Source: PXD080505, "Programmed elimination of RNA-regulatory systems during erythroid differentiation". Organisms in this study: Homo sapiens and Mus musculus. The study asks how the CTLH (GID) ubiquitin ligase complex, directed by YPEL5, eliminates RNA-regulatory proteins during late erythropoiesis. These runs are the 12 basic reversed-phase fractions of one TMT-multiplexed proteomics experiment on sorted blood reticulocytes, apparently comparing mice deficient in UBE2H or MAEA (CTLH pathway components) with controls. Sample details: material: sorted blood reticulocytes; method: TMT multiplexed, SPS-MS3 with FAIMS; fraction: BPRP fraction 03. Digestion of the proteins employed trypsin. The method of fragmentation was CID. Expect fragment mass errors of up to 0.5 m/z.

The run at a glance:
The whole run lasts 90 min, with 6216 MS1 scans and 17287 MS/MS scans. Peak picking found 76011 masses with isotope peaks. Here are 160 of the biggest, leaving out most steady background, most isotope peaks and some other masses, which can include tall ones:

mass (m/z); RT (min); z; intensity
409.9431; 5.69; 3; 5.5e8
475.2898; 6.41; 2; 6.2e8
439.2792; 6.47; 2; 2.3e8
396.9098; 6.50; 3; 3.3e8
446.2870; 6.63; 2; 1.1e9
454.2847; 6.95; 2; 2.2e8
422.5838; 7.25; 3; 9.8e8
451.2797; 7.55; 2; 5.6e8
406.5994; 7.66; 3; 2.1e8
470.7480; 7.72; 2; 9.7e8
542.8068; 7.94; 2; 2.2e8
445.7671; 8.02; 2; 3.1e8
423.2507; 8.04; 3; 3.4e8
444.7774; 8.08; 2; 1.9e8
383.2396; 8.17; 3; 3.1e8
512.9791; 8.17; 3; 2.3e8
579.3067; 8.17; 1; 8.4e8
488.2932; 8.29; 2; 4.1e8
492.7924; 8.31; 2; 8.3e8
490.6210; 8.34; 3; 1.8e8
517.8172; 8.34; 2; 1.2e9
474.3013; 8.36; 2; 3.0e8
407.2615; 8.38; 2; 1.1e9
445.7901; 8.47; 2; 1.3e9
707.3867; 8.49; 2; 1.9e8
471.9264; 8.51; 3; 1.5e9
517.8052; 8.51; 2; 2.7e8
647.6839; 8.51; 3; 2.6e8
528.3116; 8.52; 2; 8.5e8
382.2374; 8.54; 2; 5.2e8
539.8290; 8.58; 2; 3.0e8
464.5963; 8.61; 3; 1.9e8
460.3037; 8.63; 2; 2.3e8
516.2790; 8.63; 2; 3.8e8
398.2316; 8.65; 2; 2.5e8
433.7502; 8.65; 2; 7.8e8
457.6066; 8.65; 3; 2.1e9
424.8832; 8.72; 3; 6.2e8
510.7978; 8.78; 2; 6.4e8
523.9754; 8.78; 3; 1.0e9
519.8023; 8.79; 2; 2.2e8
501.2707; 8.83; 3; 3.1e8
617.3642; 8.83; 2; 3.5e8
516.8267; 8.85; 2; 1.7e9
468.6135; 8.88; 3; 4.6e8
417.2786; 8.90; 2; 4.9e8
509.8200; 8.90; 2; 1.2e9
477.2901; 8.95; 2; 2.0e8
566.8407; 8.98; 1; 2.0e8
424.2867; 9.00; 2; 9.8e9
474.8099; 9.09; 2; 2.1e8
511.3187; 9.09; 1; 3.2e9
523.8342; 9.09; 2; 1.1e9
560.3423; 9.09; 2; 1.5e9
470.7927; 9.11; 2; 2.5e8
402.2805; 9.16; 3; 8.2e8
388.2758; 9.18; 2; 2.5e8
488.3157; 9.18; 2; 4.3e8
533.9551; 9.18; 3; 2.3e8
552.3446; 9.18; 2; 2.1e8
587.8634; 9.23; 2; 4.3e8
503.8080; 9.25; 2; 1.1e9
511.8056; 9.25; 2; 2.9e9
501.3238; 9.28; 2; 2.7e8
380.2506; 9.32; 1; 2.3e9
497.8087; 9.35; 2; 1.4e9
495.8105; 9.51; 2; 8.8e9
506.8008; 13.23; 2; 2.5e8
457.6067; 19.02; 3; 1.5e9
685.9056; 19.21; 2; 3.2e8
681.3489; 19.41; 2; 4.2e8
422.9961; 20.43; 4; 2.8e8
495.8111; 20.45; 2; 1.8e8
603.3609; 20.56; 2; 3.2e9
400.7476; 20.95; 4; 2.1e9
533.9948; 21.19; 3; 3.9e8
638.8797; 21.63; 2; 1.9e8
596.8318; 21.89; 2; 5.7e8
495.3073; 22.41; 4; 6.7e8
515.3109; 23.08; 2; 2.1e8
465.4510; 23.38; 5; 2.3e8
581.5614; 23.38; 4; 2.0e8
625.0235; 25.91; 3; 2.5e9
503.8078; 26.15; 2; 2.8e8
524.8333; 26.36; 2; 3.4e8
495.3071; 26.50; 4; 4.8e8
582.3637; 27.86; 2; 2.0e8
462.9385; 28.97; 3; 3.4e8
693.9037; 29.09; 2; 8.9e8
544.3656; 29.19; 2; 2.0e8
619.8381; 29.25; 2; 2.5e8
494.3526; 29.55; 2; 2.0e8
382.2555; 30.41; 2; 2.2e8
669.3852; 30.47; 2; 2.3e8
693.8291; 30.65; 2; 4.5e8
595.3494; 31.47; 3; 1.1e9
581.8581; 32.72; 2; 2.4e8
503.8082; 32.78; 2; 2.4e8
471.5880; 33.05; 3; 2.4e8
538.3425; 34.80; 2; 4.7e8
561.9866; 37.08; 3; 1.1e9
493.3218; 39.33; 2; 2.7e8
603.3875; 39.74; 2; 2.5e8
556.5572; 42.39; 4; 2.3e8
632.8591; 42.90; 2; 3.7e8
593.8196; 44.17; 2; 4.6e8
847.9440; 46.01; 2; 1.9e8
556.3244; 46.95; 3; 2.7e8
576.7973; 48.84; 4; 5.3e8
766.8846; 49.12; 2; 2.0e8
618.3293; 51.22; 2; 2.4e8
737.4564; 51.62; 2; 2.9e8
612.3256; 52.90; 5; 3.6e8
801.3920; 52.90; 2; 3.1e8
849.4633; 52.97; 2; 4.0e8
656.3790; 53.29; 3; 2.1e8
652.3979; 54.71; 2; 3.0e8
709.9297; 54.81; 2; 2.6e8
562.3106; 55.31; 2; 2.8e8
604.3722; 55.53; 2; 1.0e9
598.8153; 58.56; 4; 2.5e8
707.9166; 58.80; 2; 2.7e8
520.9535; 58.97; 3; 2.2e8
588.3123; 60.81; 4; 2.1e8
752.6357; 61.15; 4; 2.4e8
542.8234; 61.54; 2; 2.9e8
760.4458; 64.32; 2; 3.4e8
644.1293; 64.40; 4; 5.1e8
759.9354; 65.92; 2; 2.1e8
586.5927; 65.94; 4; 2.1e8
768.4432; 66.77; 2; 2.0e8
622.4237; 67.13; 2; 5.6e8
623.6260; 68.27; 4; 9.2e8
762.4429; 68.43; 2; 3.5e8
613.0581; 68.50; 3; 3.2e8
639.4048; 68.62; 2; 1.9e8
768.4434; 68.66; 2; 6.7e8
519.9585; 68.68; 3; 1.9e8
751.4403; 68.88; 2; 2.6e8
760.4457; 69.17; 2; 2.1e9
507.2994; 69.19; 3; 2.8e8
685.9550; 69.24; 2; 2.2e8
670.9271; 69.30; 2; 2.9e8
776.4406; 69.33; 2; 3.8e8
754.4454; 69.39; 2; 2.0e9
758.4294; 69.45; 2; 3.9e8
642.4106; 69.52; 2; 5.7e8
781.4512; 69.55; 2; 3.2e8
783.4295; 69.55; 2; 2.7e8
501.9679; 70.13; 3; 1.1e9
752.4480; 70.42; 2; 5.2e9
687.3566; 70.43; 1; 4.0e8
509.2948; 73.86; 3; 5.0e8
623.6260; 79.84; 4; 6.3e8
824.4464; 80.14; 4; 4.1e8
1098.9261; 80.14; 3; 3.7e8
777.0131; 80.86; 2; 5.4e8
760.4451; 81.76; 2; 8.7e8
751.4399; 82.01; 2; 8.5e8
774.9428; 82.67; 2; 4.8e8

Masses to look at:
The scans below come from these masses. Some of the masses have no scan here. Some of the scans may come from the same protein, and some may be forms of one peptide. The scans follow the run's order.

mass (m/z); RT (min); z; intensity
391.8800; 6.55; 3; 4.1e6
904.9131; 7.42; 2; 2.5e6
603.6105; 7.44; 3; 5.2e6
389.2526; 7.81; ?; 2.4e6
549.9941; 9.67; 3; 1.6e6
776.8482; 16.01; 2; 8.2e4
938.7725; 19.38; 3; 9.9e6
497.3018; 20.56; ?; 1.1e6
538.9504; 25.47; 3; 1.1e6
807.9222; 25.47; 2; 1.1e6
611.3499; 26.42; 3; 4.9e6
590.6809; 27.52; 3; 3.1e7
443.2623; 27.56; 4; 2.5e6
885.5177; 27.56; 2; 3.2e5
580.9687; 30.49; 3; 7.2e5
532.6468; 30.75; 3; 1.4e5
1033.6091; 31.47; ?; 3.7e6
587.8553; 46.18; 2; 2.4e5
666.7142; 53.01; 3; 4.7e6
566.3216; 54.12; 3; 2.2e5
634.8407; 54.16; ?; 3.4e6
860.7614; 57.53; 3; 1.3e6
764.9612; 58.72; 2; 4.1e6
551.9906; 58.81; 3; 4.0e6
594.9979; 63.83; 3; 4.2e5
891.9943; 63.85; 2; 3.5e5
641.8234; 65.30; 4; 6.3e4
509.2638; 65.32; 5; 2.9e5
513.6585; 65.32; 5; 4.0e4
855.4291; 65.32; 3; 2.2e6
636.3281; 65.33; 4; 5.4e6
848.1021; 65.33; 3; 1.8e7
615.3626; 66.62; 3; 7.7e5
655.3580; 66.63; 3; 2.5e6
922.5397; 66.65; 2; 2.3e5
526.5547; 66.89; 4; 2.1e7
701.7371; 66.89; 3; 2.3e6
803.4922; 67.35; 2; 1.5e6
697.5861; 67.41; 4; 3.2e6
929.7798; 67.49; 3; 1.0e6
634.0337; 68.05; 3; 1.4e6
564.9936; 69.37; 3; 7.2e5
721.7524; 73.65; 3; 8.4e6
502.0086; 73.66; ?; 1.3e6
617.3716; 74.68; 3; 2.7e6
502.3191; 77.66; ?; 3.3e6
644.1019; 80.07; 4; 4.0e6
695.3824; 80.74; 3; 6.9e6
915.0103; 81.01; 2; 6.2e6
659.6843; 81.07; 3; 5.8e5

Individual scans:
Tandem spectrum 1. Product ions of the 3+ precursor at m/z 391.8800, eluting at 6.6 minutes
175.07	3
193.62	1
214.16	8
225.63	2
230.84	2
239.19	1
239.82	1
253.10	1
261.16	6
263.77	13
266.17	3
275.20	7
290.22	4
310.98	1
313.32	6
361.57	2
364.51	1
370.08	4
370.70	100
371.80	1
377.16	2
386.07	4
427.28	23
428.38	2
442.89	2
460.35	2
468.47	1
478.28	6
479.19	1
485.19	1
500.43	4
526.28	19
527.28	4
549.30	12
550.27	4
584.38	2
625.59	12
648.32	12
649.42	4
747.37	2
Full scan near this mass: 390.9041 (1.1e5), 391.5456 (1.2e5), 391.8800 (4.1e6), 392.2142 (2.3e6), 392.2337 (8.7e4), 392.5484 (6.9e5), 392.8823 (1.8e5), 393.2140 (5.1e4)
Possible peptides:
1) [+229.1629]-M[+15.9949]TAVVHDR [high, 99%]
Source protein: Rieske domain-containing protein (Rfesd, Q8K2P6)
Matched peaks:
427.28 y3
526.28 y4
263.77 y4(2+)
625.59 y5
648.32 b4
549.30 b3
214.16 y3(2+)
478.28 b2
313.32 y5(2+)
500.43 b7(2+)
386.07 parent-H2O(3+)
527.28 y4 iso1
550.27 b3 iso1
649.42 b4 iso1
290.22 y2
175.07 y1
747.37 b5
442.89 b6(2+)
377.16 b1
428.38 y3 iso1
479.19 b2 iso1

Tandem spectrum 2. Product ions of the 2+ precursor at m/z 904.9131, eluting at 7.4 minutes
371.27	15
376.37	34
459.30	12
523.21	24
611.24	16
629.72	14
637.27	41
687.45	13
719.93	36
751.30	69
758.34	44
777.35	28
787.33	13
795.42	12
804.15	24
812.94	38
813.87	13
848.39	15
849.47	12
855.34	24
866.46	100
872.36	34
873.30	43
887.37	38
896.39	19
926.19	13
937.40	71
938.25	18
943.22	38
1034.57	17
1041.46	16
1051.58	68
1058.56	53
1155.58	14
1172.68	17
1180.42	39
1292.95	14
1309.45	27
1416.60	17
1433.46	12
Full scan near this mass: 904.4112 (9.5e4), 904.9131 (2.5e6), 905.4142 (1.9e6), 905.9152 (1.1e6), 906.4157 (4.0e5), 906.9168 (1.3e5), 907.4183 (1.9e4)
Possible peptides:
1) LAADEEENADNNM[+15.9949]K[+229.1629] [high, 99%]
Source protein: Transferrin receptor protein 1 (Tfrc, Q62351)
Matched peaks:
866.46 y5
937.40 y6
751.30 y4
1051.58 y7
1058.56 b10
758.34 b7
637.27 y3
1180.42 y8
812.94 y12(2+)
943.22 b9
719.93 y10(2+)
872.36 b8
376.37 y1
777.35 y11(2+)
1309.45 y9
855.34 b8-NH3
523.21 y2
938.25 y6 iso1
1034.57 y7-NH3
1416.60 b13-NH3
1172.68 b11
1041.46 b10-NH3
611.24 b6-H2O
848.39 y5-H2O or y13(2+)
371.27 b4
1433.46 b13

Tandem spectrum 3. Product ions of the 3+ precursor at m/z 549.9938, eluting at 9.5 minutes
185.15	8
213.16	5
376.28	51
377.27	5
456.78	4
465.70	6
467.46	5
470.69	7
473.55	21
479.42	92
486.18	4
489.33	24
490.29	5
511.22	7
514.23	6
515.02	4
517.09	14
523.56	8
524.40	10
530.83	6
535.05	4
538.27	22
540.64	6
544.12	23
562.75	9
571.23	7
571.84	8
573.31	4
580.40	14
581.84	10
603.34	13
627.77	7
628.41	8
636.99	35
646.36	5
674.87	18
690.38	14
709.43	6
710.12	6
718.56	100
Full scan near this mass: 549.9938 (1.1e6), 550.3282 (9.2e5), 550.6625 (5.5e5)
Possible peptides:
1) VLSGEDK[+229.1629]SNIK[+229.1629] [high, 99%]
Source protein: Hemoglobin subunit alpha (Hba, P01942) (or a close relative)
Matched peaks:
718.56 y9(2+)
479.42 y9(3+)
376.28 y1
636.99 b10(2+)
489.33 y2
544.12 parent-H2O(3+)
674.87 y8(2+)
690.38 y4
580.40 b9(2+)
517.09 y10(3+)
603.34 y3
524.40 y5(2+)
581.84 y6(2+)
523.56 b8(2+)
185.15 a2
213.16 b2
490.29 y2 iso1
646.36 y7(2+)
377.27 y1 iso1
486.18 b5

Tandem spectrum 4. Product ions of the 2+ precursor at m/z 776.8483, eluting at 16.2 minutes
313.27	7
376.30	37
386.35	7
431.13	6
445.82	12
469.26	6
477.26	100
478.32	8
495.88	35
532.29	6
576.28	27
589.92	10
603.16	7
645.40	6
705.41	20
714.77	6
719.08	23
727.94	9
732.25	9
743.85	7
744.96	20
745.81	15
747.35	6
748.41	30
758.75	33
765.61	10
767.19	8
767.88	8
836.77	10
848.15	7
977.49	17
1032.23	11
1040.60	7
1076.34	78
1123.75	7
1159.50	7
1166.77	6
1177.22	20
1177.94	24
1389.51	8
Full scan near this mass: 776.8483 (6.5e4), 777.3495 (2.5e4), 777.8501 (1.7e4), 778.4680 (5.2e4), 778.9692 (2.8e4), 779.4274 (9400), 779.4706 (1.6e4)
Possible peptides: not identified

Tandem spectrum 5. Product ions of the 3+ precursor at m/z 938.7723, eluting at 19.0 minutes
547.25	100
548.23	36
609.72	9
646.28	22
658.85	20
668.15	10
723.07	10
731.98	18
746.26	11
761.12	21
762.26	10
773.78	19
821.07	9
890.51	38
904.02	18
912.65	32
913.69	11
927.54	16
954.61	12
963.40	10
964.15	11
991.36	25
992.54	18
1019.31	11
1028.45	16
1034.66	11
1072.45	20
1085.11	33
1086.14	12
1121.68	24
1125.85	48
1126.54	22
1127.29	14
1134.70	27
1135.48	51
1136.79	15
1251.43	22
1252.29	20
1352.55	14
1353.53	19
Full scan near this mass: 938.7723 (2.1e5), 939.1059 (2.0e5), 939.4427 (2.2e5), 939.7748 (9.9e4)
Possible peptides:
1) LAETEETDK[+229.1629]SETMETEDVPTSSR [fairly high, 90%]
Source protein: Transferrin receptor protein 1 (Tfrc, Q62351)
Matched peaks:
547.25 y5
890.51 y8
548.23 y5 iso1
1085.11 b17(2+)
912.65 b14(2+)
1134.70 b18(2+)
991.36 y9
1251.43 y11
646.28 y6
1252.29 y11 iso1
773.78 b12-NH3(2+) or b12-H2O(2+)
731.98 b11(2+)
992.54 y9 iso1
1352.55 y12
746.26 a7
963.40 y15(2+) or b15(2+)

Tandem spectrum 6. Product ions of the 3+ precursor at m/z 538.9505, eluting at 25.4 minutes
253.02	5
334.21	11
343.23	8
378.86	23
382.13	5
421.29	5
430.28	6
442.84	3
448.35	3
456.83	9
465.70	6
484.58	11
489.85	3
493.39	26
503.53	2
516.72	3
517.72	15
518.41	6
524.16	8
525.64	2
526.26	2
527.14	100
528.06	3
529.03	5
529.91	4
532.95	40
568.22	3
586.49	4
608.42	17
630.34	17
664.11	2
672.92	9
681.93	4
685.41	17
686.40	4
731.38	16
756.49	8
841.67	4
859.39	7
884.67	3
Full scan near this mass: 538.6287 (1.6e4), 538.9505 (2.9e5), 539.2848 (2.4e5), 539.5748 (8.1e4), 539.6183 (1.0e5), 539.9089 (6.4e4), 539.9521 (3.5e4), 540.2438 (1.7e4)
Possible peptides:
1) [+229.1629]-VGVTVAQTTM[+15.9949]EPH [high, 99%]
Source protein: Glutamine--tRNA ligase (Qars1, Q8BML9)
Matched peaks:
532.95 parent-H2O(3+)
493.39 b8(2+)
378.86 b6(2+)
685.41 b5
630.34 y5
608.42 b10-H2O(2+)
731.38 y6
484.58 b8-H2O(2+)
456.83 y8-H2O(2+)
672.92 b11-H2O(2+)
343.23 b5(2+)
756.49 b6
859.39 y7
465.70 y8(2+)
430.28 y7(2+)
382.13 y3
253.02 y2
681.93 b11(2+)
686.40 b5 iso1
586.49 b4
884.67 b7
442.84 b7(2+)

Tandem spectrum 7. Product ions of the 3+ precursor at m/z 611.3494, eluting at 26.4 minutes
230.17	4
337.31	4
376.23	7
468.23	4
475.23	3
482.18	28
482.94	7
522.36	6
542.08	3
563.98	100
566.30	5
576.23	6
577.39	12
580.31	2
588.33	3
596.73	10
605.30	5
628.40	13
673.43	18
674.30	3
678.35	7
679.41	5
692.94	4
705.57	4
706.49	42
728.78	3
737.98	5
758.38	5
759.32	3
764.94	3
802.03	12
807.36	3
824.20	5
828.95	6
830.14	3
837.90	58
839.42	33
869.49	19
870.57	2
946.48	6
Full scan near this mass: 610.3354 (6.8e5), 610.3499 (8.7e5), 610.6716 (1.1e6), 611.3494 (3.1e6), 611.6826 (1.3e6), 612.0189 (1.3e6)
Possible peptides:
1) [+229.1629]-SMEETRPVPTVK[+229.1629] [high, 99%]
Source protein: Zinc finger ZZ-type and EF-hand domain-containing protein 1 (Zzef1, Q5SSH7)
Matched peaks:
563.98 y8(2+)
706.49 b4
482.18 b6(2+)
869.49 y6
673.43 y4
628.40 y9(2+)
577.39 b3
376.23 y1
576.23 y3
758.38 y11(2+)
692.94 y10(2+)
674.30 y4 iso1
807.36 b5
475.23 y2
728.78 b11(2+)
580.31 b8(2+)
870.57 y6 iso1

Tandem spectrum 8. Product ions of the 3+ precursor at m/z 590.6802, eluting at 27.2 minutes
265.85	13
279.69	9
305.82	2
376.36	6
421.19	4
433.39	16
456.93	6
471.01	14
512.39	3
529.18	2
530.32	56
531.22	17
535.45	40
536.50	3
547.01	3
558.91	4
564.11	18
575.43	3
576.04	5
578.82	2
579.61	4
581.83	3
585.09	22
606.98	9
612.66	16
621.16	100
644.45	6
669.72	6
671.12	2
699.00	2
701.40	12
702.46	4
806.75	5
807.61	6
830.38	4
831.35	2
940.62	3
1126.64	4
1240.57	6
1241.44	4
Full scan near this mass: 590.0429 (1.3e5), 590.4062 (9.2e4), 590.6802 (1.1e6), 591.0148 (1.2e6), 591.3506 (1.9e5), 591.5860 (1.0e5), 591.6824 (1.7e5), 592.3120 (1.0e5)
Possible peptides:
1) [+229.1629]-RGDIIGVEGNPGK[+229.1629] [high, 99%]
Source protein: Lysine--tRNA ligase (Kars1, Q99MN1)
Matched peaks:
621.16 b10(2+)
530.32 y3
535.45 b8(2+)
585.09 parent-H2O(3+)
564.11 b9(2+)
531.22 y3 iso1
612.66 b10-NH3(2+)
433.39 y2
471.01 b7(2+)
265.85 y3(2+)
701.40 y5
606.98 y10(2+)
279.69 b3(2+)
1240.57 b10
644.45 y4
376.36 y1
1126.64 b9
830.38 y6
702.46 y5 iso1
421.19 b6(2+)
1241.44 b10 iso1
512.39 y3-H2O
940.62 b7
831.35 y6 iso1

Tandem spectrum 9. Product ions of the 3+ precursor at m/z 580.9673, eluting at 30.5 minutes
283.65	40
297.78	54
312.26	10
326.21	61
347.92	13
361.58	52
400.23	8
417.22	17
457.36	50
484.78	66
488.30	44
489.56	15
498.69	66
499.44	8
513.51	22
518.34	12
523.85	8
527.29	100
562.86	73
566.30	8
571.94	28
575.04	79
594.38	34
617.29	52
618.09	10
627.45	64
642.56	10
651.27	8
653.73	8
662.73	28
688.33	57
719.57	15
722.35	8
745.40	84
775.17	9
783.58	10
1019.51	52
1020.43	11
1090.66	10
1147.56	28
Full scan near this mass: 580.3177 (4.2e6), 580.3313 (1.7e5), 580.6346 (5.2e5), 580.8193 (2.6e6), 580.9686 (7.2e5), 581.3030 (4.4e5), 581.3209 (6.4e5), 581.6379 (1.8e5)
Possible peptides:
1) [+229.1629]-IGGHGAE[-18.0106]YGAEALER [fairly high, 90%]
Source protein: Hemoglobin subunit alpha (Hba, P01942) (or a close relative)
Matched peaks:
527.29 b9(2+)
745.40 y7
575.04 parent-H2O(3+)
562.86 b10(2+)
498.69 b8(2+)
627.45 b11(2+)
326.21 b5(2+)
688.33 y6
297.78 b4(2+)
617.29 y5
1019.51 y9
361.58 b6(2+)
457.36 b3
488.30 y4
594.38 b4
1147.56 y11
417.22 y3
719.57 b13(2+)
518.34 b9-H2O(2+)
1020.43 y9 iso1
1090.66 y10
775.17 b14-H2O(2+)
722.35 b6
651.27 b5

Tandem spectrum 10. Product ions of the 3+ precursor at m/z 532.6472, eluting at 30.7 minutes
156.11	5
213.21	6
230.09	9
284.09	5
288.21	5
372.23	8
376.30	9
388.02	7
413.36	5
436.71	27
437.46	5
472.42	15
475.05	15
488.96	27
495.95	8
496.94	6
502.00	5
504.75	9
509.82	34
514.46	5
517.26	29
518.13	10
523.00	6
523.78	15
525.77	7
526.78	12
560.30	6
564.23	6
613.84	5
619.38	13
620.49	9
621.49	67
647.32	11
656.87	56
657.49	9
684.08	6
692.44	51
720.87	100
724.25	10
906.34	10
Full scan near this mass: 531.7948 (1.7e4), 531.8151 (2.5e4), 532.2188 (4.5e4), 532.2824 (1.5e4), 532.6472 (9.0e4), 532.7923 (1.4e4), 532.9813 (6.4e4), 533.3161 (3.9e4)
Possible peptides:
1) [+229.1629]-K[+229.1629]VADALANAAGH [high, 99%]
Source protein: a variant or close relative of Hemoglobin subunit alpha (Hba, P01942)
Matched peaks:
720.87 b11(2+)
621.49 b8(2+)
656.87 b9(2+)
692.44 b10(2+)
436.71 b4(2+)
472.42 b5(2+)
526.78 parent-H2O(3+)
724.25 y8
213.21 y2
564.23 b7(2+)
284.09 y3
156.11 y1

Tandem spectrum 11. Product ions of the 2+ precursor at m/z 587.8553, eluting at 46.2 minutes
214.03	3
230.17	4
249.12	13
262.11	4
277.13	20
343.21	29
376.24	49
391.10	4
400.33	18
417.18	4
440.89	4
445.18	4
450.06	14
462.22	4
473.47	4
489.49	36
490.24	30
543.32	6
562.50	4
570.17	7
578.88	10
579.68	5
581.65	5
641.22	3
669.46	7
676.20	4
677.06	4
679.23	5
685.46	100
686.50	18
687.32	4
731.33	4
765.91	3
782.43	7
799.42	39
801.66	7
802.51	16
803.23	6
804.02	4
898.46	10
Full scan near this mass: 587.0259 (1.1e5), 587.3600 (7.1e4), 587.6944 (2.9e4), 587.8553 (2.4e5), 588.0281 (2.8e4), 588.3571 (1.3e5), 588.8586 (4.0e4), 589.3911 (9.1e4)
Possible peptides:
1) FEVNPVLK[+229.1629] [high, 99%]
Source protein: CTP synthase 1 (Ctps1, P70698)
Matched peaks:
685.46 y4
376.24 y1
799.42 b7 or y5
489.49 y2
490.24 b4
343.21 y4(2+)
277.13 b2
400.33 y5(2+)
686.50 y4 iso1
450.06 y6(2+)
249.12 a2
898.46 y6
578.88 parent-H2O(2+)
669.46 b6-NH3
570.17 b5-NH3
462.22 a4

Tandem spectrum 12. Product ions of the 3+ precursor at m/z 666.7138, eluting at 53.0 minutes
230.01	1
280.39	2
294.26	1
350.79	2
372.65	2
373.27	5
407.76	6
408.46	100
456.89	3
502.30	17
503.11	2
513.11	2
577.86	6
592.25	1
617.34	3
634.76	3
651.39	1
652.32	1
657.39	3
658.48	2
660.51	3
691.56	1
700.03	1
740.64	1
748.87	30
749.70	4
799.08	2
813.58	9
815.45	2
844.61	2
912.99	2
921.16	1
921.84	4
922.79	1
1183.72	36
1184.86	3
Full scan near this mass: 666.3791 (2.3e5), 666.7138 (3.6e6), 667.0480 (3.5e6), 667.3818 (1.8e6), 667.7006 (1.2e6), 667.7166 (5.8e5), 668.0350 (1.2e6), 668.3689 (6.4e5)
Possible peptides:
1) [+229.1629]-K[+229.1629]LDPLENLDEPTR [high, 99%]
Source protein: Zinc finger ZZ-type and EF-hand domain-containing protein 1 (Zzef1, Q5SSH7)
Matched peaks:
408.46 b3(2+)
1183.72 y10
748.87 b9(2+)
502.30 y4
813.58 b10(2+)
577.86 b6(2+)
373.27 y3
456.89 b4(2+)
1184.86 y10 iso1
617.34 y5
815.45 b3
503.11 y4 iso1
844.61 y7
350.79 b2(2+)

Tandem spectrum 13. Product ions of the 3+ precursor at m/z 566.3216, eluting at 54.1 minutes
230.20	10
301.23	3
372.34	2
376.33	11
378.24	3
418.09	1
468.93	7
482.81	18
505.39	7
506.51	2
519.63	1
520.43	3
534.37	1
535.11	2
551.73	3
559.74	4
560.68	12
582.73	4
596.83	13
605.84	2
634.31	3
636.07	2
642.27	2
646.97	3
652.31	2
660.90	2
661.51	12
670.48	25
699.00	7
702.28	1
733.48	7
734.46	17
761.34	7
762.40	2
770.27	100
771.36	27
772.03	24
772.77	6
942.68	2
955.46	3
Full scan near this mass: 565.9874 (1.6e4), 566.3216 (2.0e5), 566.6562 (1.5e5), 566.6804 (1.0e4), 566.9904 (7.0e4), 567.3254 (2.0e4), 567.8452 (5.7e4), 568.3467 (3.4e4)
Possible peptides:
1) [+229.1629]-ALSQLAEVEEK[+229.1629] with a sodium ion in place of a proton (+21.982 Da); the site is not settled [low, 40%]
2) another sequence or form [low, 60%]
Source protein: Sorting nexin-1 (Snx1, Q9WV80) (or a close relative), if the peptide is right
Matched peaks:
482.81 b7(2+)
596.83 b9(2+)
661.51 b10(2+)
560.68 parent-H2O(3+)
376.33 y1
733.48 y4
505.39 y2
699.00 y10(2+)
955.46 y6
634.31 y3
301.23 b1
652.31 b10-H2O(2+)
642.27 y9(2+)
506.51 y2 iso1

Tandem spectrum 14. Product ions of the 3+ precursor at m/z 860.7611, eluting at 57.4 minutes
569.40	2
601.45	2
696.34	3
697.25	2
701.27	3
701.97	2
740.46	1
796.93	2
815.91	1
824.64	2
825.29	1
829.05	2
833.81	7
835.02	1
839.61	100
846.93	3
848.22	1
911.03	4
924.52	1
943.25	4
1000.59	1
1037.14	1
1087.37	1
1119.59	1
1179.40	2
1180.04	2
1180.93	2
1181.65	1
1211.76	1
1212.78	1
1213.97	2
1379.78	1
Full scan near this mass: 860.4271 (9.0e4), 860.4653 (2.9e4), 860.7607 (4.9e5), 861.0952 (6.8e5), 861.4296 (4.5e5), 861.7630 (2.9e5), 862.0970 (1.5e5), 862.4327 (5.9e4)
Possible peptides:
1) [+229.1629]-LTHDVELNLDYEM[+15.9949]YNSK[+229.1629] plus a sodium ion in place of a proton (+21.982 Da), site not determined [low, 40%]
2) another sequence or form [low, 60%]
Source protein: Transferrin receptor protein 1 (Tfrc, Q62351), if the peptide is right
Matched peaks:
943.25 y13(2+)
696.34 b4
701.27 b10(2+)
829.05 y11(2+)
697.25 b4 iso1

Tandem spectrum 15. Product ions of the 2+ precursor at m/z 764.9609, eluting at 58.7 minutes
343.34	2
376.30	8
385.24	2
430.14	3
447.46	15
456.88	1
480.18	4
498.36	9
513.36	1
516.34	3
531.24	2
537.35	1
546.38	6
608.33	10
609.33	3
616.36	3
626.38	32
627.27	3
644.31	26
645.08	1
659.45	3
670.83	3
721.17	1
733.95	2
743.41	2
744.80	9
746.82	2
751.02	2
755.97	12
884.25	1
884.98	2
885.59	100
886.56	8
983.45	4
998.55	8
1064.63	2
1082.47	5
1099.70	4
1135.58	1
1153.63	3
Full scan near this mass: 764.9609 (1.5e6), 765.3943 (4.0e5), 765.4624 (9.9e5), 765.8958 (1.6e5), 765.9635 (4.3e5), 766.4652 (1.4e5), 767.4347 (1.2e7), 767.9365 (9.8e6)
Possible peptides:
1) STLQTLPEIVAK[+229.1629] [high, 99%]
Source protein: Mitochondrial proton/calcium exchanger protein (Letm1, Q9Z2I0)
Matched peaks:
885.59 y6
626.38 b6-H2O
644.31 b6
447.46 y2
755.97 parent-H2O(2+)
376.30 y1
886.56 y6 iso1
998.55 y7
546.38 y3
1082.47 b10
983.45 b9
1099.70 y8
1153.63 b11
670.83 y10(2+)
430.14 b4
616.36 a6
659.45 y4
1064.63 b10-H2O
531.24 b5
1135.58 b11-H2O

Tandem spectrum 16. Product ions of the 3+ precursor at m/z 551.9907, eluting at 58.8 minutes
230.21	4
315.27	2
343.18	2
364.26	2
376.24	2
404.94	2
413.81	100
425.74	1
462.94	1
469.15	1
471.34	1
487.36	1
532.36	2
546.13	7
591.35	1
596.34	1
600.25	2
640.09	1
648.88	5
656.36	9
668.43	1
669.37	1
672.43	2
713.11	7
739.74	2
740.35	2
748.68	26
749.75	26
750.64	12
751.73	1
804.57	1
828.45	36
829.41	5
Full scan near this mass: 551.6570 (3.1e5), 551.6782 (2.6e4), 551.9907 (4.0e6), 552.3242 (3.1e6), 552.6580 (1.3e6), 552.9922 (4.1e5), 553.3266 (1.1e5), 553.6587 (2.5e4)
Possible peptides: no reliable match

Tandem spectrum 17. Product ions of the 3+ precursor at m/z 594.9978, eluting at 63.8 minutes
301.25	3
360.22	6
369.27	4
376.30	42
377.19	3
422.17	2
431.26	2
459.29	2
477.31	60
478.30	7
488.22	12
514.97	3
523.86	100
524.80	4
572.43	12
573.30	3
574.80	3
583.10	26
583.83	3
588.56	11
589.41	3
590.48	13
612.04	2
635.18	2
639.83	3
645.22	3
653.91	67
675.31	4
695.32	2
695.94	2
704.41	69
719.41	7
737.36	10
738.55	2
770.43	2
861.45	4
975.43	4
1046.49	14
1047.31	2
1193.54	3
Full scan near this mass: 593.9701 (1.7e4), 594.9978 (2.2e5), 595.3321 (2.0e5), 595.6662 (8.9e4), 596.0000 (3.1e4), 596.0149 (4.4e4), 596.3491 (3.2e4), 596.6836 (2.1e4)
Possible peptides:
1) [+229.1629]-TQESWNAFLTK[+229.1629] [high, 99%]
Source protein: Trafficking protein particle complex subunit 10 (Trappc10, Q3TLI0)
Matched peaks:
523.86 b7(2+)
704.41 b10(2+)
653.91 b9(2+)
477.31 y2
376.30 y1
1046.49 b7
590.48 y3
488.22 b6(2+)
572.43 y3-H2O
588.56 b8-H2O(2+)
737.36 y4
719.41 y4-H2O
478.30 y2 iso1
975.43 b6
861.45 b5
675.31 b4
369.27 y4(2+)
573.30 y3-H2O iso1
1193.54 b8
377.19 y1 iso1
422.17 b5-H2O(2+)
1047.31 b7 iso1
738.55 y4 iso1
695.32 b10-H2O(2+)

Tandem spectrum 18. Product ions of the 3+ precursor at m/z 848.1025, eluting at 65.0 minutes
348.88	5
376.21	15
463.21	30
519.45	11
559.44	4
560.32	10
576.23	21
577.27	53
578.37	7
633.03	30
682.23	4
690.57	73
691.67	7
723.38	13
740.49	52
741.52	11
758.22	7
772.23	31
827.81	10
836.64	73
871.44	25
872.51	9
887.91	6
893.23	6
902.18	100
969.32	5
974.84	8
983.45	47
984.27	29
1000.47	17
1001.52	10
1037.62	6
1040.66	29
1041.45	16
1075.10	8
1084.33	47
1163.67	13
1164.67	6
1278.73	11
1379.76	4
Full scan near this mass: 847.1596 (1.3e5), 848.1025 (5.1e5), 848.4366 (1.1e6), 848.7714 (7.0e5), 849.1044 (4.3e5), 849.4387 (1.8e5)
Possible peptides:
1) [+229.1629]-LTHDVELNLDYEMYNSK[+229.1629] [high, 99%]
Source protein: Transferrin receptor protein 1 (Tfrc, Q62351)
Matched peaks:
902.18 b13(2+)
836.64 b12(2+)
690.57 b10(2+)
577.27 y3
740.49 y4
983.45 b14(2+)
1084.33 b16(2+)
772.23 b11(2+)
633.03 b9(2+)
463.21 y2
1040.66 b15(2+)
871.44 y5
576.23 b8(2+)
1000.47 y6
376.21 y1
1163.67 y7
723.38 y4-NH3
741.52 y4 iso1
519.45 b7(2+)
1278.73 y8
827.81 b12-H2O(2+) or b12-NH3(2+)
560.32 y3-NH3
1001.52 y6 iso1
872.51 y5 iso1
974.84 b14-H2O(2+) or b14-NH3(2+)
1075.10 b16-H2O(2+)
578.37 y3 iso1
1037.62 b7
1164.67 y7 iso1
348.88 b4(2+)
559.44 y3-H2O
1379.76 b10

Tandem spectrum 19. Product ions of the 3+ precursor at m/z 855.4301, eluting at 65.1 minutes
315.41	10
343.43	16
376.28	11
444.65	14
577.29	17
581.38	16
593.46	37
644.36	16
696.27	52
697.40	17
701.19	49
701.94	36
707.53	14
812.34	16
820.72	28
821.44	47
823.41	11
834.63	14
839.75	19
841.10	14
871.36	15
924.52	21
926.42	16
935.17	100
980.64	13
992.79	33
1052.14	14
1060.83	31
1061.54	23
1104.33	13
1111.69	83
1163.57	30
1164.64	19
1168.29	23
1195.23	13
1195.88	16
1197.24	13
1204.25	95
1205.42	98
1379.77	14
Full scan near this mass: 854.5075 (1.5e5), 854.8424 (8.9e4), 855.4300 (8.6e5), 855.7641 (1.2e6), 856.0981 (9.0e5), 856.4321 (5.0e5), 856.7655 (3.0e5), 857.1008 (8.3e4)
Relative to scan 18, this peptide measures about 21.98 Da heavier. Shared peaks include scan 18's y1, y3, y5 and y7. Moved by the same mass, divided by the ion's charge: scan 18's b10(2+) to 701.19.
Possible peptides:
1) [+229.1629]-LTHDVELNLDYEMYNSK[+229.1629] with a sodium ion in place of a proton (+21.982 Da); the site is not settled [fairly high, 90%]
Source protein: Transferrin receptor protein 1 (Tfrc, Q62351)
Matched peaks:
935.17 y13(2+)
1111.69 y16(2+)
696.27 b4
701.19 b10(2+)
992.79 y14(2+)
1060.83 y15(2+)
1163.57 y7
820.72 y11(2+)
924.52 b6
1164.64 y7 iso1
577.29 y3
697.40 b4 iso1
581.38 b3
926.42 y13-NH3(2+) or y13-H2O(2+)
871.36 y5
707.53 y9(2+)
376.28 y1

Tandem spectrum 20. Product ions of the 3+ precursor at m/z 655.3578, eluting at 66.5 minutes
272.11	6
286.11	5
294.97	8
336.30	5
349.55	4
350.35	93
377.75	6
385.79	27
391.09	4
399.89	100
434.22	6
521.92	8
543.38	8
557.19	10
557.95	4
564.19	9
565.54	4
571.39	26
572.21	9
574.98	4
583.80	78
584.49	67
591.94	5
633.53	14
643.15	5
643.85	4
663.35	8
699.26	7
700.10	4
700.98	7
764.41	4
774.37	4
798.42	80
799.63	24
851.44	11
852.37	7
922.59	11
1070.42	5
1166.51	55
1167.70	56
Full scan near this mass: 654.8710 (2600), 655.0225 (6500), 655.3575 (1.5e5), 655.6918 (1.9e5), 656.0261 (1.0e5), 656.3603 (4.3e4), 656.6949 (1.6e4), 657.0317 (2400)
Possible peptides:
1) [+229.1629]-GFHQVPFASTVFIER [high, 99%]
Source protein: Glutamine--tRNA ligase (Qars1, Q8BML9)
Matched peaks:
399.89 b5(2+)
350.35 b4(2+)
798.42 b5
583.80 y10(2+)
1166.51 y10
571.39 b3
633.53 y11(2+)
922.59 y8
851.44 y7
557.19 b8(2+)
572.21 b3 iso1
564.19 y4
521.92 b7(2+)
663.35 y5
543.38 a3
852.37 y7 iso1
699.26 b4
700.98 b11(2+)
434.22 b2
591.94 b9-H2O(2+)
774.37 b12(2+)
574.98 y10-H2O(2+)
700.10 b4 iso1
764.41 y6

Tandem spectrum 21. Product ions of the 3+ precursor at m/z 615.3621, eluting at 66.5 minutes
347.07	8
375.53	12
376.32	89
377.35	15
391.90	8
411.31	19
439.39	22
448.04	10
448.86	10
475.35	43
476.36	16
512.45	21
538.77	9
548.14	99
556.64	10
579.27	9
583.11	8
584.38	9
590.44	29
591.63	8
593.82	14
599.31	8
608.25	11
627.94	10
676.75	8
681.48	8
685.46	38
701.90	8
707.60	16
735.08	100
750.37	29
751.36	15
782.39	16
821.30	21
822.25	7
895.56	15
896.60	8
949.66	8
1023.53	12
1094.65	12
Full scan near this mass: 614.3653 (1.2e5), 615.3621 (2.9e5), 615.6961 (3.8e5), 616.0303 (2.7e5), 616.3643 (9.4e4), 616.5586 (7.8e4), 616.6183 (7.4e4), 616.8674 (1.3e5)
Possible peptides:
1) [+229.1629]-PLQLTLQAC[+57.0215]DVK[+229.1629] [high, 99%]
Source protein: Zinc finger ZZ-type and EF-hand domain-containing protein 1 (Zzef1, Q5SSH7)
Matched peaks:
735.08 b11(2+)
548.14 b8(2+)
376.32 y1
475.35 y2
685.46 b10(2+)
750.37 y4
590.44 y3
439.39 b6-H2O(2+)
512.45 b7(2+)
821.30 y5
411.31 y5(2+)
476.36 y2 iso1
782.39 b5
895.56 b6
377.35 y1 iso1
751.36 y4 iso1
1094.65 b8
1023.53 b7
627.94 b9(2+)
538.77 b8-H2O(2+)
681.48 b4
896.60 b6 iso1
391.90 b5(2+)
949.66 y6
591.63 y3 iso1
822.25 y5 iso1

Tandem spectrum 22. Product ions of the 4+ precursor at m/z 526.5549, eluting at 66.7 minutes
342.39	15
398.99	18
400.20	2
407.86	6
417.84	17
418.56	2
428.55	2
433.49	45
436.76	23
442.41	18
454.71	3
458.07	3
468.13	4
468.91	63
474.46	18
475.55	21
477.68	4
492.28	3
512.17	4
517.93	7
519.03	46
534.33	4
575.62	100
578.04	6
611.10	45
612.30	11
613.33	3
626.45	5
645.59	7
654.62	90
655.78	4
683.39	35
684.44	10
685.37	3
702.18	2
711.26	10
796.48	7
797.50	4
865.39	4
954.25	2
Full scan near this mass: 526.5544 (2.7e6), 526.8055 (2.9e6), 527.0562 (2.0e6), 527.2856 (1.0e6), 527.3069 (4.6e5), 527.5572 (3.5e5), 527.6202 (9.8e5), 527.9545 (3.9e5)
Possible peptides:
1) [+229.1629]-DLPGALSALSDLHAHK[+229.1629] [high, 99%]
Source protein: Hemoglobin subunit alpha (Hba, P01942) (or a close relative)
Matched peaks:
575.62 y8(2+)
654.62 y10(2+)
468.91 b8-H2O(2+)
519.03 y7(2+)
611.10 y9(2+)
683.39 b5
436.76 y10(3+)
475.55 y6(2+)
474.46 y11(3+)
442.41 b7(2+)
398.99 b6(2+)
417.84 y5(2+)
342.39 b5(2+)
684.44 b5 iso1
711.26 y11(2+)
796.48 b6
578.04 b10(2+)
626.45 b11-H2O(2+)
797.50 b6 iso1
534.33 b9(2+)

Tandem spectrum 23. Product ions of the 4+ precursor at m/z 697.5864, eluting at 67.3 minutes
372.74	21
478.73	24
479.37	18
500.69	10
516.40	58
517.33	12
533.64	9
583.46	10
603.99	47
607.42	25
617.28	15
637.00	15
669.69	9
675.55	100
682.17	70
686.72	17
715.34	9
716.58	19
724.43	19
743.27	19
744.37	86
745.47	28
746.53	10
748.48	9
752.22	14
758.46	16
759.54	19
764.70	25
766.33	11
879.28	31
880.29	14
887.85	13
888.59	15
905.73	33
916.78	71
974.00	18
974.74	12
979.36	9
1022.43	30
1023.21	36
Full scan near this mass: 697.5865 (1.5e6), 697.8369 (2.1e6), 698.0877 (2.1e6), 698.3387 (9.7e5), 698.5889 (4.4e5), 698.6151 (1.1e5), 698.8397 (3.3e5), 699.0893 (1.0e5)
Possible peptides:
1) [+229.1629]-ITYHPDGPEGQAYEVDFTPPFR with a sodium ion in place of a proton (+21.982 Da); the site is not settled [fairly high, 90%]
Source protein: Lysine--tRNA ligase (Kars1, Q99MN1)
Matched peaks:
744.37 b4
916.78 y16(2+)
516.40 y4
905.73 b14(2+)
879.28 y7
1022.43 y18(2+)
745.47 b4 iso1
607.42 b3
478.73 b6(2+)
372.74 b4(2+)
759.54 b12(2+)
974.00 y17(2+)
617.28 y5
880.29 y7 iso1
887.85 y15(2+)
517.33 y4 iso1

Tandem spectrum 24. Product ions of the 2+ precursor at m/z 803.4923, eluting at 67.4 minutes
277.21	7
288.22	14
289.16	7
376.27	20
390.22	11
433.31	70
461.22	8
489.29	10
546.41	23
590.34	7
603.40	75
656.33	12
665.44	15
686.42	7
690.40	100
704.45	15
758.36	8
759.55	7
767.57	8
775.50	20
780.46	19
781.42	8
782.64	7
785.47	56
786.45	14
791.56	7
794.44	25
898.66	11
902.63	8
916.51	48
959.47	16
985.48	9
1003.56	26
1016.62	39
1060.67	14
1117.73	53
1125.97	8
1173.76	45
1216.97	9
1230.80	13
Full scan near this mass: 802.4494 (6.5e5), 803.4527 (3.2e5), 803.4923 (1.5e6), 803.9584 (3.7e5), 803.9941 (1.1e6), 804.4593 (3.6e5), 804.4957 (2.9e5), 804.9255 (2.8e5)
Possible peptides:
1) YILVTGGVISGIGK[+229.1629] [high, 99%]
Source protein: CTP synthase 1 (Ctps1, P70698) (or a close relative)
Matched peaks:
690.40 y5
603.40 y4
433.31 y2
785.47 b8-H2O or y6-H2O
1117.73 y10
916.51 b9
1173.76 b12
1016.62 y9
1003.56 b10
794.44 parent-H2O(2+)
546.41 y3
376.27 y1
775.50 a8
959.47 y8
665.44 y12(2+)
704.45 b7
1060.67 b11
1230.80 b13
390.22 b3
898.66 b9-H2O
489.29 b4
985.48 b10-H2O
461.22 a4
902.63 y7
277.21 b2
686.42 b7-H2O
590.34 b5

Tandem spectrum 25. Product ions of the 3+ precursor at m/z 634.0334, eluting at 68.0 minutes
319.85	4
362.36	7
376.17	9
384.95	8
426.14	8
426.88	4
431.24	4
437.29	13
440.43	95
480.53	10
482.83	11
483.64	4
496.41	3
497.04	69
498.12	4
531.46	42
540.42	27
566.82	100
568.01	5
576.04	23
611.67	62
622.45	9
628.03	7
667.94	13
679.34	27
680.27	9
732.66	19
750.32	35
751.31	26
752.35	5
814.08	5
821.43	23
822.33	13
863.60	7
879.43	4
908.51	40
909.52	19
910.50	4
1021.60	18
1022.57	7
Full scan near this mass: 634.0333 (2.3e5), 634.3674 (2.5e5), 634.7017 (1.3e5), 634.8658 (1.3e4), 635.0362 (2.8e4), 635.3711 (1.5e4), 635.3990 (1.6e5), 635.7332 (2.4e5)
Possible peptides:
1) [+229.1629]-IHTGLQLSAALEYVR [high, 99%]
Source protein: Glutamine--tRNA ligase (Qars1, Q8BML9)
Matched peaks:
440.43 b6(2+)
497.04 b7(2+)
611.67 b10(2+)
531.46 b8-H2O(2+)
908.51 y8
750.32 y6
540.42 b8(2+)
679.34 y5
576.04 b9(2+)
821.43 y7
909.52 y8 iso1
732.66 b12(2+)
1021.60 y9
437.29 y3
667.94 b11(2+)
822.33 y7 iso1
680.27 y5 iso1
376.17 b5(2+) or y6(2+)
1022.57 y9 iso1
628.03 parent-H2O(3+)
863.60 b14(2+)
814.08 b13(2+)
319.85 b4(2+)
879.43 b6

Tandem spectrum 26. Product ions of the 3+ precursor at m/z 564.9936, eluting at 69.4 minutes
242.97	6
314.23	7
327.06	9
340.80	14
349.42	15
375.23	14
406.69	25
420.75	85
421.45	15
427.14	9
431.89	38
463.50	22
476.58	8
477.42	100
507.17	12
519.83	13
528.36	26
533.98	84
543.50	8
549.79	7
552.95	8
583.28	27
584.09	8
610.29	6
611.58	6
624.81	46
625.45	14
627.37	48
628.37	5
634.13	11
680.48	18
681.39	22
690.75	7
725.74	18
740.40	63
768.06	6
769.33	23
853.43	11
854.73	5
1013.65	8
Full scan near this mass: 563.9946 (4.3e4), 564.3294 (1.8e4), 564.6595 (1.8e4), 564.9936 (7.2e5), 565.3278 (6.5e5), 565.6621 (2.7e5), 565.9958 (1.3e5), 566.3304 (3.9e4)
Possible peptides:
1) [+229.1629]-LLSHC[+57.0215]LLVTLASH [high, 99%]
Source protein: Hemoglobin subunit alpha (Hba, P01942) (or a close relative)
Matched peaks:
477.42 b6(2+)
420.75 b5(2+)
533.98 b7(2+)
740.40 y7
627.37 y6
624.81 b9-H2O(2+)
583.28 b8(2+)
528.36 y5
769.33 b12(2+)
681.39 b10-H2O(2+)
680.48 b4
340.80 b4(2+)
507.17 y9(2+)
853.43 y8
634.13 b9(2+)
427.14 y4 or y8(2+)
1013.65 y9
543.50 b3
690.75 b10(2+)
242.97 y2
628.37 y6 iso1

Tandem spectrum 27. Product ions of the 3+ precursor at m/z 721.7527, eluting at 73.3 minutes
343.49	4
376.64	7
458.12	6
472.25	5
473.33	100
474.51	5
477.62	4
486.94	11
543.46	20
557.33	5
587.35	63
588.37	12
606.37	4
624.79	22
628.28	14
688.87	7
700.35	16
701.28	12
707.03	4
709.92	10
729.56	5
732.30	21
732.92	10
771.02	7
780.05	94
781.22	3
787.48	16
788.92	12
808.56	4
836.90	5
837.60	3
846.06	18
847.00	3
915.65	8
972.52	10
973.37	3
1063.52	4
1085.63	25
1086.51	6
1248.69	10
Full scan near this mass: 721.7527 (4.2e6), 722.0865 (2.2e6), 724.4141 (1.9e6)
Possible peptides:
1) [+229.1629]-ITLATGEGLYQSINPK[+229.1629] [high, 99%]
Source protein: Rieske domain-containing protein (Rfesd, Q8K2P6)
Matched peaks:
473.33 y2
780.05 b13-H2O(2+)
587.35 y3
1085.63 b9
624.79 y9(2+) or b10(2+)
732.30 b12(2+)
543.46 b9(2+)
846.06 b14(2+)
700.35 y4
787.48 y5
628.28 b4
588.37 y3 iso1
788.92 b13(2+)
486.94 b8(2+)
972.52 b8
1248.69 y9 or b10
915.65 y6 or b7
688.87 b11(2+)
1086.51 b9 iso1
836.90 b14-H2O(2+)
474.51 y2 iso1
729.56 b5
557.33 b3
973.37 b8 iso1

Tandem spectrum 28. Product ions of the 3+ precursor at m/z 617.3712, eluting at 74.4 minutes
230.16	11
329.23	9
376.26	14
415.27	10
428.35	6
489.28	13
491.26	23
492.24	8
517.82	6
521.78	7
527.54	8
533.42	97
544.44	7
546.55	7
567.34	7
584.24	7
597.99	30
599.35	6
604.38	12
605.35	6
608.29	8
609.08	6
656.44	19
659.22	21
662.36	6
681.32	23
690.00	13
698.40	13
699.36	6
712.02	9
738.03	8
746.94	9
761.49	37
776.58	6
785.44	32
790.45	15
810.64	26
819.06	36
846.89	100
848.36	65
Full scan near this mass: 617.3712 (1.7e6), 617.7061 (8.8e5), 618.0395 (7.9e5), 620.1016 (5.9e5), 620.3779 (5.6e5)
Possible peptides:
1) [+229.1629]-VVVEEVQVVELK[+229.1629] plus a sodium ion in place of a proton (+21.982 Da), site not determined [fairly high, 90%]
Source protein: (E3-independent) E2 ubiquitin-conjugating enzyme UBE2O (Ube2o, Q6ZPJ3)
Matched peaks:
533.42 y7(2+)
761.49 y11(2+)
785.44 b5
597.99 y8(2+)
681.32 b10(2+)
656.44 b4
376.26 y1
489.28 y2
712.02 y10(2+)
329.23 b1
738.03 b11(2+)
428.35 b2
662.36 y9(2+)

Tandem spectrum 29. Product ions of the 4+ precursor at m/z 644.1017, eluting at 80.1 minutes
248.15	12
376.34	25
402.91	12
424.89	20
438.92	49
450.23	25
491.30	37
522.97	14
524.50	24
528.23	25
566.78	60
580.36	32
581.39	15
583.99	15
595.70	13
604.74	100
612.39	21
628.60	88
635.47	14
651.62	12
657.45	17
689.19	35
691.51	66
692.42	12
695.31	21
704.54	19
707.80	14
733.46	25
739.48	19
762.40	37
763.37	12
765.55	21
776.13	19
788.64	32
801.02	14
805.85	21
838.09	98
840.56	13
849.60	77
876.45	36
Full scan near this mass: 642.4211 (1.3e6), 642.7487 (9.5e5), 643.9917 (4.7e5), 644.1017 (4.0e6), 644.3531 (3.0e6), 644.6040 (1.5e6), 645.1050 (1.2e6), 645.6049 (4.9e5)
Possible peptides:
1) [+229.1629]-TLASHHPADFTPAVHASLDK[+229.1629] [high, 99%]
Source protein: Hemoglobin subunit alpha (Hba, P01942) (or a close relative)
Matched peaks:
604.74 b15(3+)
838.09 b14(2+)
628.60 b16(3+)
849.60 y14(2+)
691.51 y4
566.78 y14(3+)
438.92 b6(2+)
491.30 y2
762.40 y5
876.45 b6
788.64 b13(2+)
580.36 b9(2+)
376.34 y1
695.31 b18(3+) or b11-H2O(2+)
765.55 y12(2+)
612.39 y15(3+)
704.54 b11(2+)
739.48 b5
583.99 y9(2+)
801.02 y13(2+)
522.97 b8(2+)
707.80 y11(2+)
840.56 y14-H2O(2+)
763.37 y5 iso1
692.42 y4 iso1

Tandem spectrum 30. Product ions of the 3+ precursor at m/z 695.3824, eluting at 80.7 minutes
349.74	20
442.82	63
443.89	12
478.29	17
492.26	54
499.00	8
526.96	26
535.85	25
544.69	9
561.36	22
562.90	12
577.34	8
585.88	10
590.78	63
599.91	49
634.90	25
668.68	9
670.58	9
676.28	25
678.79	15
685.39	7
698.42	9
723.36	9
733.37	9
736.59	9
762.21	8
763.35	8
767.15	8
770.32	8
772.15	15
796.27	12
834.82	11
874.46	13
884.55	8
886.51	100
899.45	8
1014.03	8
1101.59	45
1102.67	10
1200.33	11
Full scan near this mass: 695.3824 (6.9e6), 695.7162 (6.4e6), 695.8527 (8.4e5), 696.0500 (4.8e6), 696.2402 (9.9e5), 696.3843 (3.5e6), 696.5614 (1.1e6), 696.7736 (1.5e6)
Possible peptides:
1) [+229.1629]-AFIHWVSQPLVC[+57.0215]EIR [high, 99%]
Source protein: Glutamine--tRNA ligase (Qars1, Q8BML9)
Matched peaks:
886.51 y7
442.82 b5(2+)
590.78 b8-H2O(2+)
492.26 b6(2+)
599.91 b8(2+)
1101.59 y9
526.96 b7-H2O(2+)
535.85 b7(2+)
676.28 y5
561.36 b3
349.74 b4(2+)
834.82 b12(2+)
1102.67 y9 iso1
698.42 b4
899.45 b13(2+)
499.00 y8-H2O(2+)
762.21 y12(2+)
884.55 b5
577.34 y4

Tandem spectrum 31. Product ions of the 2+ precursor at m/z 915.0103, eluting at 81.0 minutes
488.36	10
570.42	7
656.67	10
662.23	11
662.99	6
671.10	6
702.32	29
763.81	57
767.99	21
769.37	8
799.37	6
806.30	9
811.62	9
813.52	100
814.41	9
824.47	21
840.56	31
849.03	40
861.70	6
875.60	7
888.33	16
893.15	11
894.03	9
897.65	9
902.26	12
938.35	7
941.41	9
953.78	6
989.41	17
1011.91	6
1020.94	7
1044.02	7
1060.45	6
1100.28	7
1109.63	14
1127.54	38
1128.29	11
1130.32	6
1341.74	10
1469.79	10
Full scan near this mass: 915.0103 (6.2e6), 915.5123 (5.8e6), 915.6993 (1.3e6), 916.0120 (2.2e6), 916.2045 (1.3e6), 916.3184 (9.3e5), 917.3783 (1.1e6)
Possible peptides:
1) [+229.1629]-NQLALATWTIQGVAN [high, 99%]
Source protein: Transferrin receptor protein 1 (Tfrc, Q62351)
Matched peaks:
1127.54 b8
840.56 b6
702.32 y7
989.41 y9
888.33 y8
1109.63 b8-H2O
1341.74 b10
488.36 y5
1469.79 b11
941.41 b7
769.37 b5
1060.45 y10

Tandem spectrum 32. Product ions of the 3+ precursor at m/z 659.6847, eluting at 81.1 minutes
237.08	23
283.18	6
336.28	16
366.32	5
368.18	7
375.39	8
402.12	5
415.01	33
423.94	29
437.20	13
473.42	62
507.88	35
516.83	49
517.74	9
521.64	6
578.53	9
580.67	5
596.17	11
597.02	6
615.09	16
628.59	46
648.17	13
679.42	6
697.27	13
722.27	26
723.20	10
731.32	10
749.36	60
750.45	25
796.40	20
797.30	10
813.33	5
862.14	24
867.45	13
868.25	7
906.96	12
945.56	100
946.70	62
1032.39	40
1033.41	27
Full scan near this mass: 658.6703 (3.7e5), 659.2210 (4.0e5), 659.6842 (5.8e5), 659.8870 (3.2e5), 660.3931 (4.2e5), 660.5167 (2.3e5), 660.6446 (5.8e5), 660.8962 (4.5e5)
Possible peptides:
1) [+229.1629]-ASFITPVPGGVGPMTVAM[+15.9949] [fairly high, 85%]
2) [+229.1629]-ASFITPVPGGVGPM[+15.9949]TVAM [very low, 5%]
Source protein: C-1-tetrahydrofolate synthase, cytoplasmic (Mthfd1, Q922D8) (or a close relative)
Matched peaks (first sequence):
945.56 b7
473.42 b7(2+)
946.70 b7 iso1
749.36 b5
628.59 b11(2+)
1032.39 y11
423.94 b6(2+)
1033.41 y11 iso1
722.27 y7
750.45 b5 iso1
862.14 b16-H2O(2+)
237.08 y2
336.28 y3
437.20 y4
906.96 b17(2+)
723.20 y7 iso1
731.32 b5-H2O
375.39 b5(2+)

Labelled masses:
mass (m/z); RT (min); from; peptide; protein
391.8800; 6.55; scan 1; [+229.1629]-M[+15.9949]TAVVHDR; Rfesd
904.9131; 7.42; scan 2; LAADEEENADNNM[+15.9949]K[+229.1629]; Tfrc
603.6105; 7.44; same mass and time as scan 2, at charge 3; LAADEEENADNNM[+15.9949]K[+229.1629]; Tfrc
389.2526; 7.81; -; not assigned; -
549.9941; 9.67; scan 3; VLSGEDK[+229.1629]SNIK[+229.1629]; Hba (or a close relative)
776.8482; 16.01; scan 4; not assigned; -
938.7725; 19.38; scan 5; LAETEETDK[+229.1629]SETMETEDVPTSSR; Tfrc
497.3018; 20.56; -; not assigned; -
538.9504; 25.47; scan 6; [+229.1629]-VGVTVAQTTM[+15.9949]EPH; Qars1
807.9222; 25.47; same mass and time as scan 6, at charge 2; [+229.1629]-VGVTVAQTTM[+15.9949]EPH; Qars1
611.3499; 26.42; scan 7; [+229.1629]-SMEETRPVPTVK[+229.1629]; Zzef1
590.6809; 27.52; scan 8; [+229.1629]-RGDIIGVEGNPGK[+229.1629]; Kars1
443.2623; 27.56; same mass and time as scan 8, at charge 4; [+229.1629]-RGDIIGVEGNPGK[+229.1629]; Kars1
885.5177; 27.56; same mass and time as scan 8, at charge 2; [+229.1629]-RGDIIGVEGNPGK[+229.1629]; Kars1
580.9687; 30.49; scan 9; [+229.1629]-IGGHGAE[-18.0106]YGAEALER; Hba (or a close relative)
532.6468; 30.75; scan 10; [+229.1629]-K[+229.1629]VADALANAAGH; a variant or close relative of Hba
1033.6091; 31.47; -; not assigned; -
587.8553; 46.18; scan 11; FEVNPVLK[+229.1629]; Ctps1
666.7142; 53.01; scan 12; [+229.1629]-K[+229.1629]LDPLENLDEPTR; Zzef1
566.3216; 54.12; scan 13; [+229.1629]-ALSQLAEVEEK[+229.1629] and a sodium ion in place of a proton (+21.982 Da), position not fixed by the fragments (only a guess); Snx1 (or a close relative), if the peptide is right
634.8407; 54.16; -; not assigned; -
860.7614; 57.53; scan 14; [+229.1629]-LTHDVELNLDYEM[+15.9949]YNSK[+229.1629] with a sodium ion in place of a proton (+21.982 Da); the site is not settled (only a guess); Tfrc, if the peptide is right
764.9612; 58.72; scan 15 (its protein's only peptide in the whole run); STLQTLPEIVAK[+229.1629]; Letm1 (rests on one peptide)
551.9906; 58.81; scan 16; not assigned; -
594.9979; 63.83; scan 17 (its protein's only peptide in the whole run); [+229.1629]-TQESWNAFLTK[+229.1629]; Trappc10 (rests on one peptide)
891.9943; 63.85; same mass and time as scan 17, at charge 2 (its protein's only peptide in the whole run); [+229.1629]-TQESWNAFLTK[+229.1629]; Trappc10 (rests on one peptide)
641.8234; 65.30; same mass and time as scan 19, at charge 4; [+229.1629]-LTHDVELNLDYEMYNSK[+229.1629] + a sodium ion in place of a proton (+21.982 Da) (site open); Tfrc
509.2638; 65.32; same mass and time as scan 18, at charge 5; [+229.1629]-LTHDVELNLDYEMYNSK[+229.1629]; Tfrc
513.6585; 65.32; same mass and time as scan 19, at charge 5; [+229.1629]-LTHDVELNLDYEMYNSK[+229.1629] plus a sodium ion in place of a proton (+21.982 Da), site not determined; Tfrc
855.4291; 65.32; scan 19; [+229.1629]-LTHDVELNLDYEMYNSK[+229.1629] plus a sodium ion in place of a proton (+21.982 Da), site not determined; Tfrc
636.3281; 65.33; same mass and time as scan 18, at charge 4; [+229.1629]-LTHDVELNLDYEMYNSK[+229.1629]; Tfrc
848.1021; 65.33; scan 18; [+229.1629]-LTHDVELNLDYEMYNSK[+229.1629]; Tfrc
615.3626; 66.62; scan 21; [+229.1629]-PLQLTLQAC[+57.0215]DVK[+229.1629]; Zzef1
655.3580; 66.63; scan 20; [+229.1629]-GFHQVPFASTVFIER; Qars1
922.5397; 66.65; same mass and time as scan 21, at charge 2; [+229.1629]-PLQLTLQAC[+57.0215]DVK[+229.1629]; Zzef1
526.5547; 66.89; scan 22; [+229.1629]-DLPGALSALSDLHAHK[+229.1629]; Hba (or a close relative)
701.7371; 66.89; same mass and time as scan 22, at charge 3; [+229.1629]-DLPGALSALSDLHAHK[+229.1629]; Hba (or a close relative)
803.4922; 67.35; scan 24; YILVTGGVISGIGK[+229.1629]; Ctps1 (or a close relative)
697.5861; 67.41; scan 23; [+229.1629]-ITYHPDGPEGQAYEVDFTPPFR plus a sodium ion in place of a proton (+21.982 Da), site not determined; Kars1
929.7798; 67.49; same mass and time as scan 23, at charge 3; [+229.1629]-ITYHPDGPEGQAYEVDFTPPFR and a sodium ion in place of a proton (+21.982 Da), position not fixed by the fragments; Kars1
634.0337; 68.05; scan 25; [+229.1629]-IHTGLQLSAALEYVR; Qars1
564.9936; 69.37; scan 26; [+229.1629]-LLSHC[+57.0215]LLVTLASH; Hba (or a close relative)
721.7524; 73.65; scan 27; [+229.1629]-ITLATGEGLYQSINPK[+229.1629]; Rfesd
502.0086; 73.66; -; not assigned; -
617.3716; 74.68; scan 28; [+229.1629]-VVVEEVQVVELK[+229.1629] with a sodium ion in place of a proton (+21.982 Da) (unlocalised); Ube2o
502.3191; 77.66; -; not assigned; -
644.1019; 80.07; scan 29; [+229.1629]-TLASHHPADFTPAVHASLDK[+229.1629]; Hba (or a close relative)
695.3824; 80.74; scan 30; [+229.1629]-AFIHWVSQPLVC[+57.0215]EIR; Qars1
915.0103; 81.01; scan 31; [+229.1629]-NQLALATWTIQGVAN; Tfrc
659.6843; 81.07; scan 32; [+229.1629]-ASFITPVPGGVGPMTVAM[+15.9949] (site uncertain); Mthfd1 (or a close relative)

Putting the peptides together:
- Scans 1 and 27: 2 peptides of Rieske domain-containing protein (Rfesd, Q8K2P6). These scans cover residues 32-39 and 87-102 of its 157 residues.
- Scans 2, 5, 18, 19 and 31: 4 peptides of Transferrin receptor protein 1 (Tfrc, Q62351). These scans cover residues 40-53, 101-123, 604-620 and 736-750 of its 763 residues. Scan 14 may belong here too.
- Scans 3, 9, 10, 22, 26 and 29: 6 peptides of Hemoglobin subunit alpha (Hba, P01942) or of its close relatives.
- Scans 6, 20, 25 and 30: 4 peptides of Glutamine--tRNA ligase (Qars1, Q8BML9). These scans cover residues 81-95, 539-551, 602-616 and 676-690 of its 775 residues.
- Scans 7, 12 and 21: 3 peptides of Zinc finger ZZ-type and EF-hand domain-containing protein 1 (Zzef1, Q5SSH7). These scans cover residues 527-538, 1538-1549 and 2415-2427 of its 2924 residues.
- Scans 8 and 23: 2 peptides of Lysine--tRNA ligase (Kars1, Q99MN1). These scans cover residues 176-188 and 369-390 of its 595 residues.
- Scans 11 and 24: 2 peptides of CTP synthase 1 (Ctps1, P70698). These scans cover residues 3-16 and 482-489 of its 591 residues. 1 of the peptides could also come from a close relative.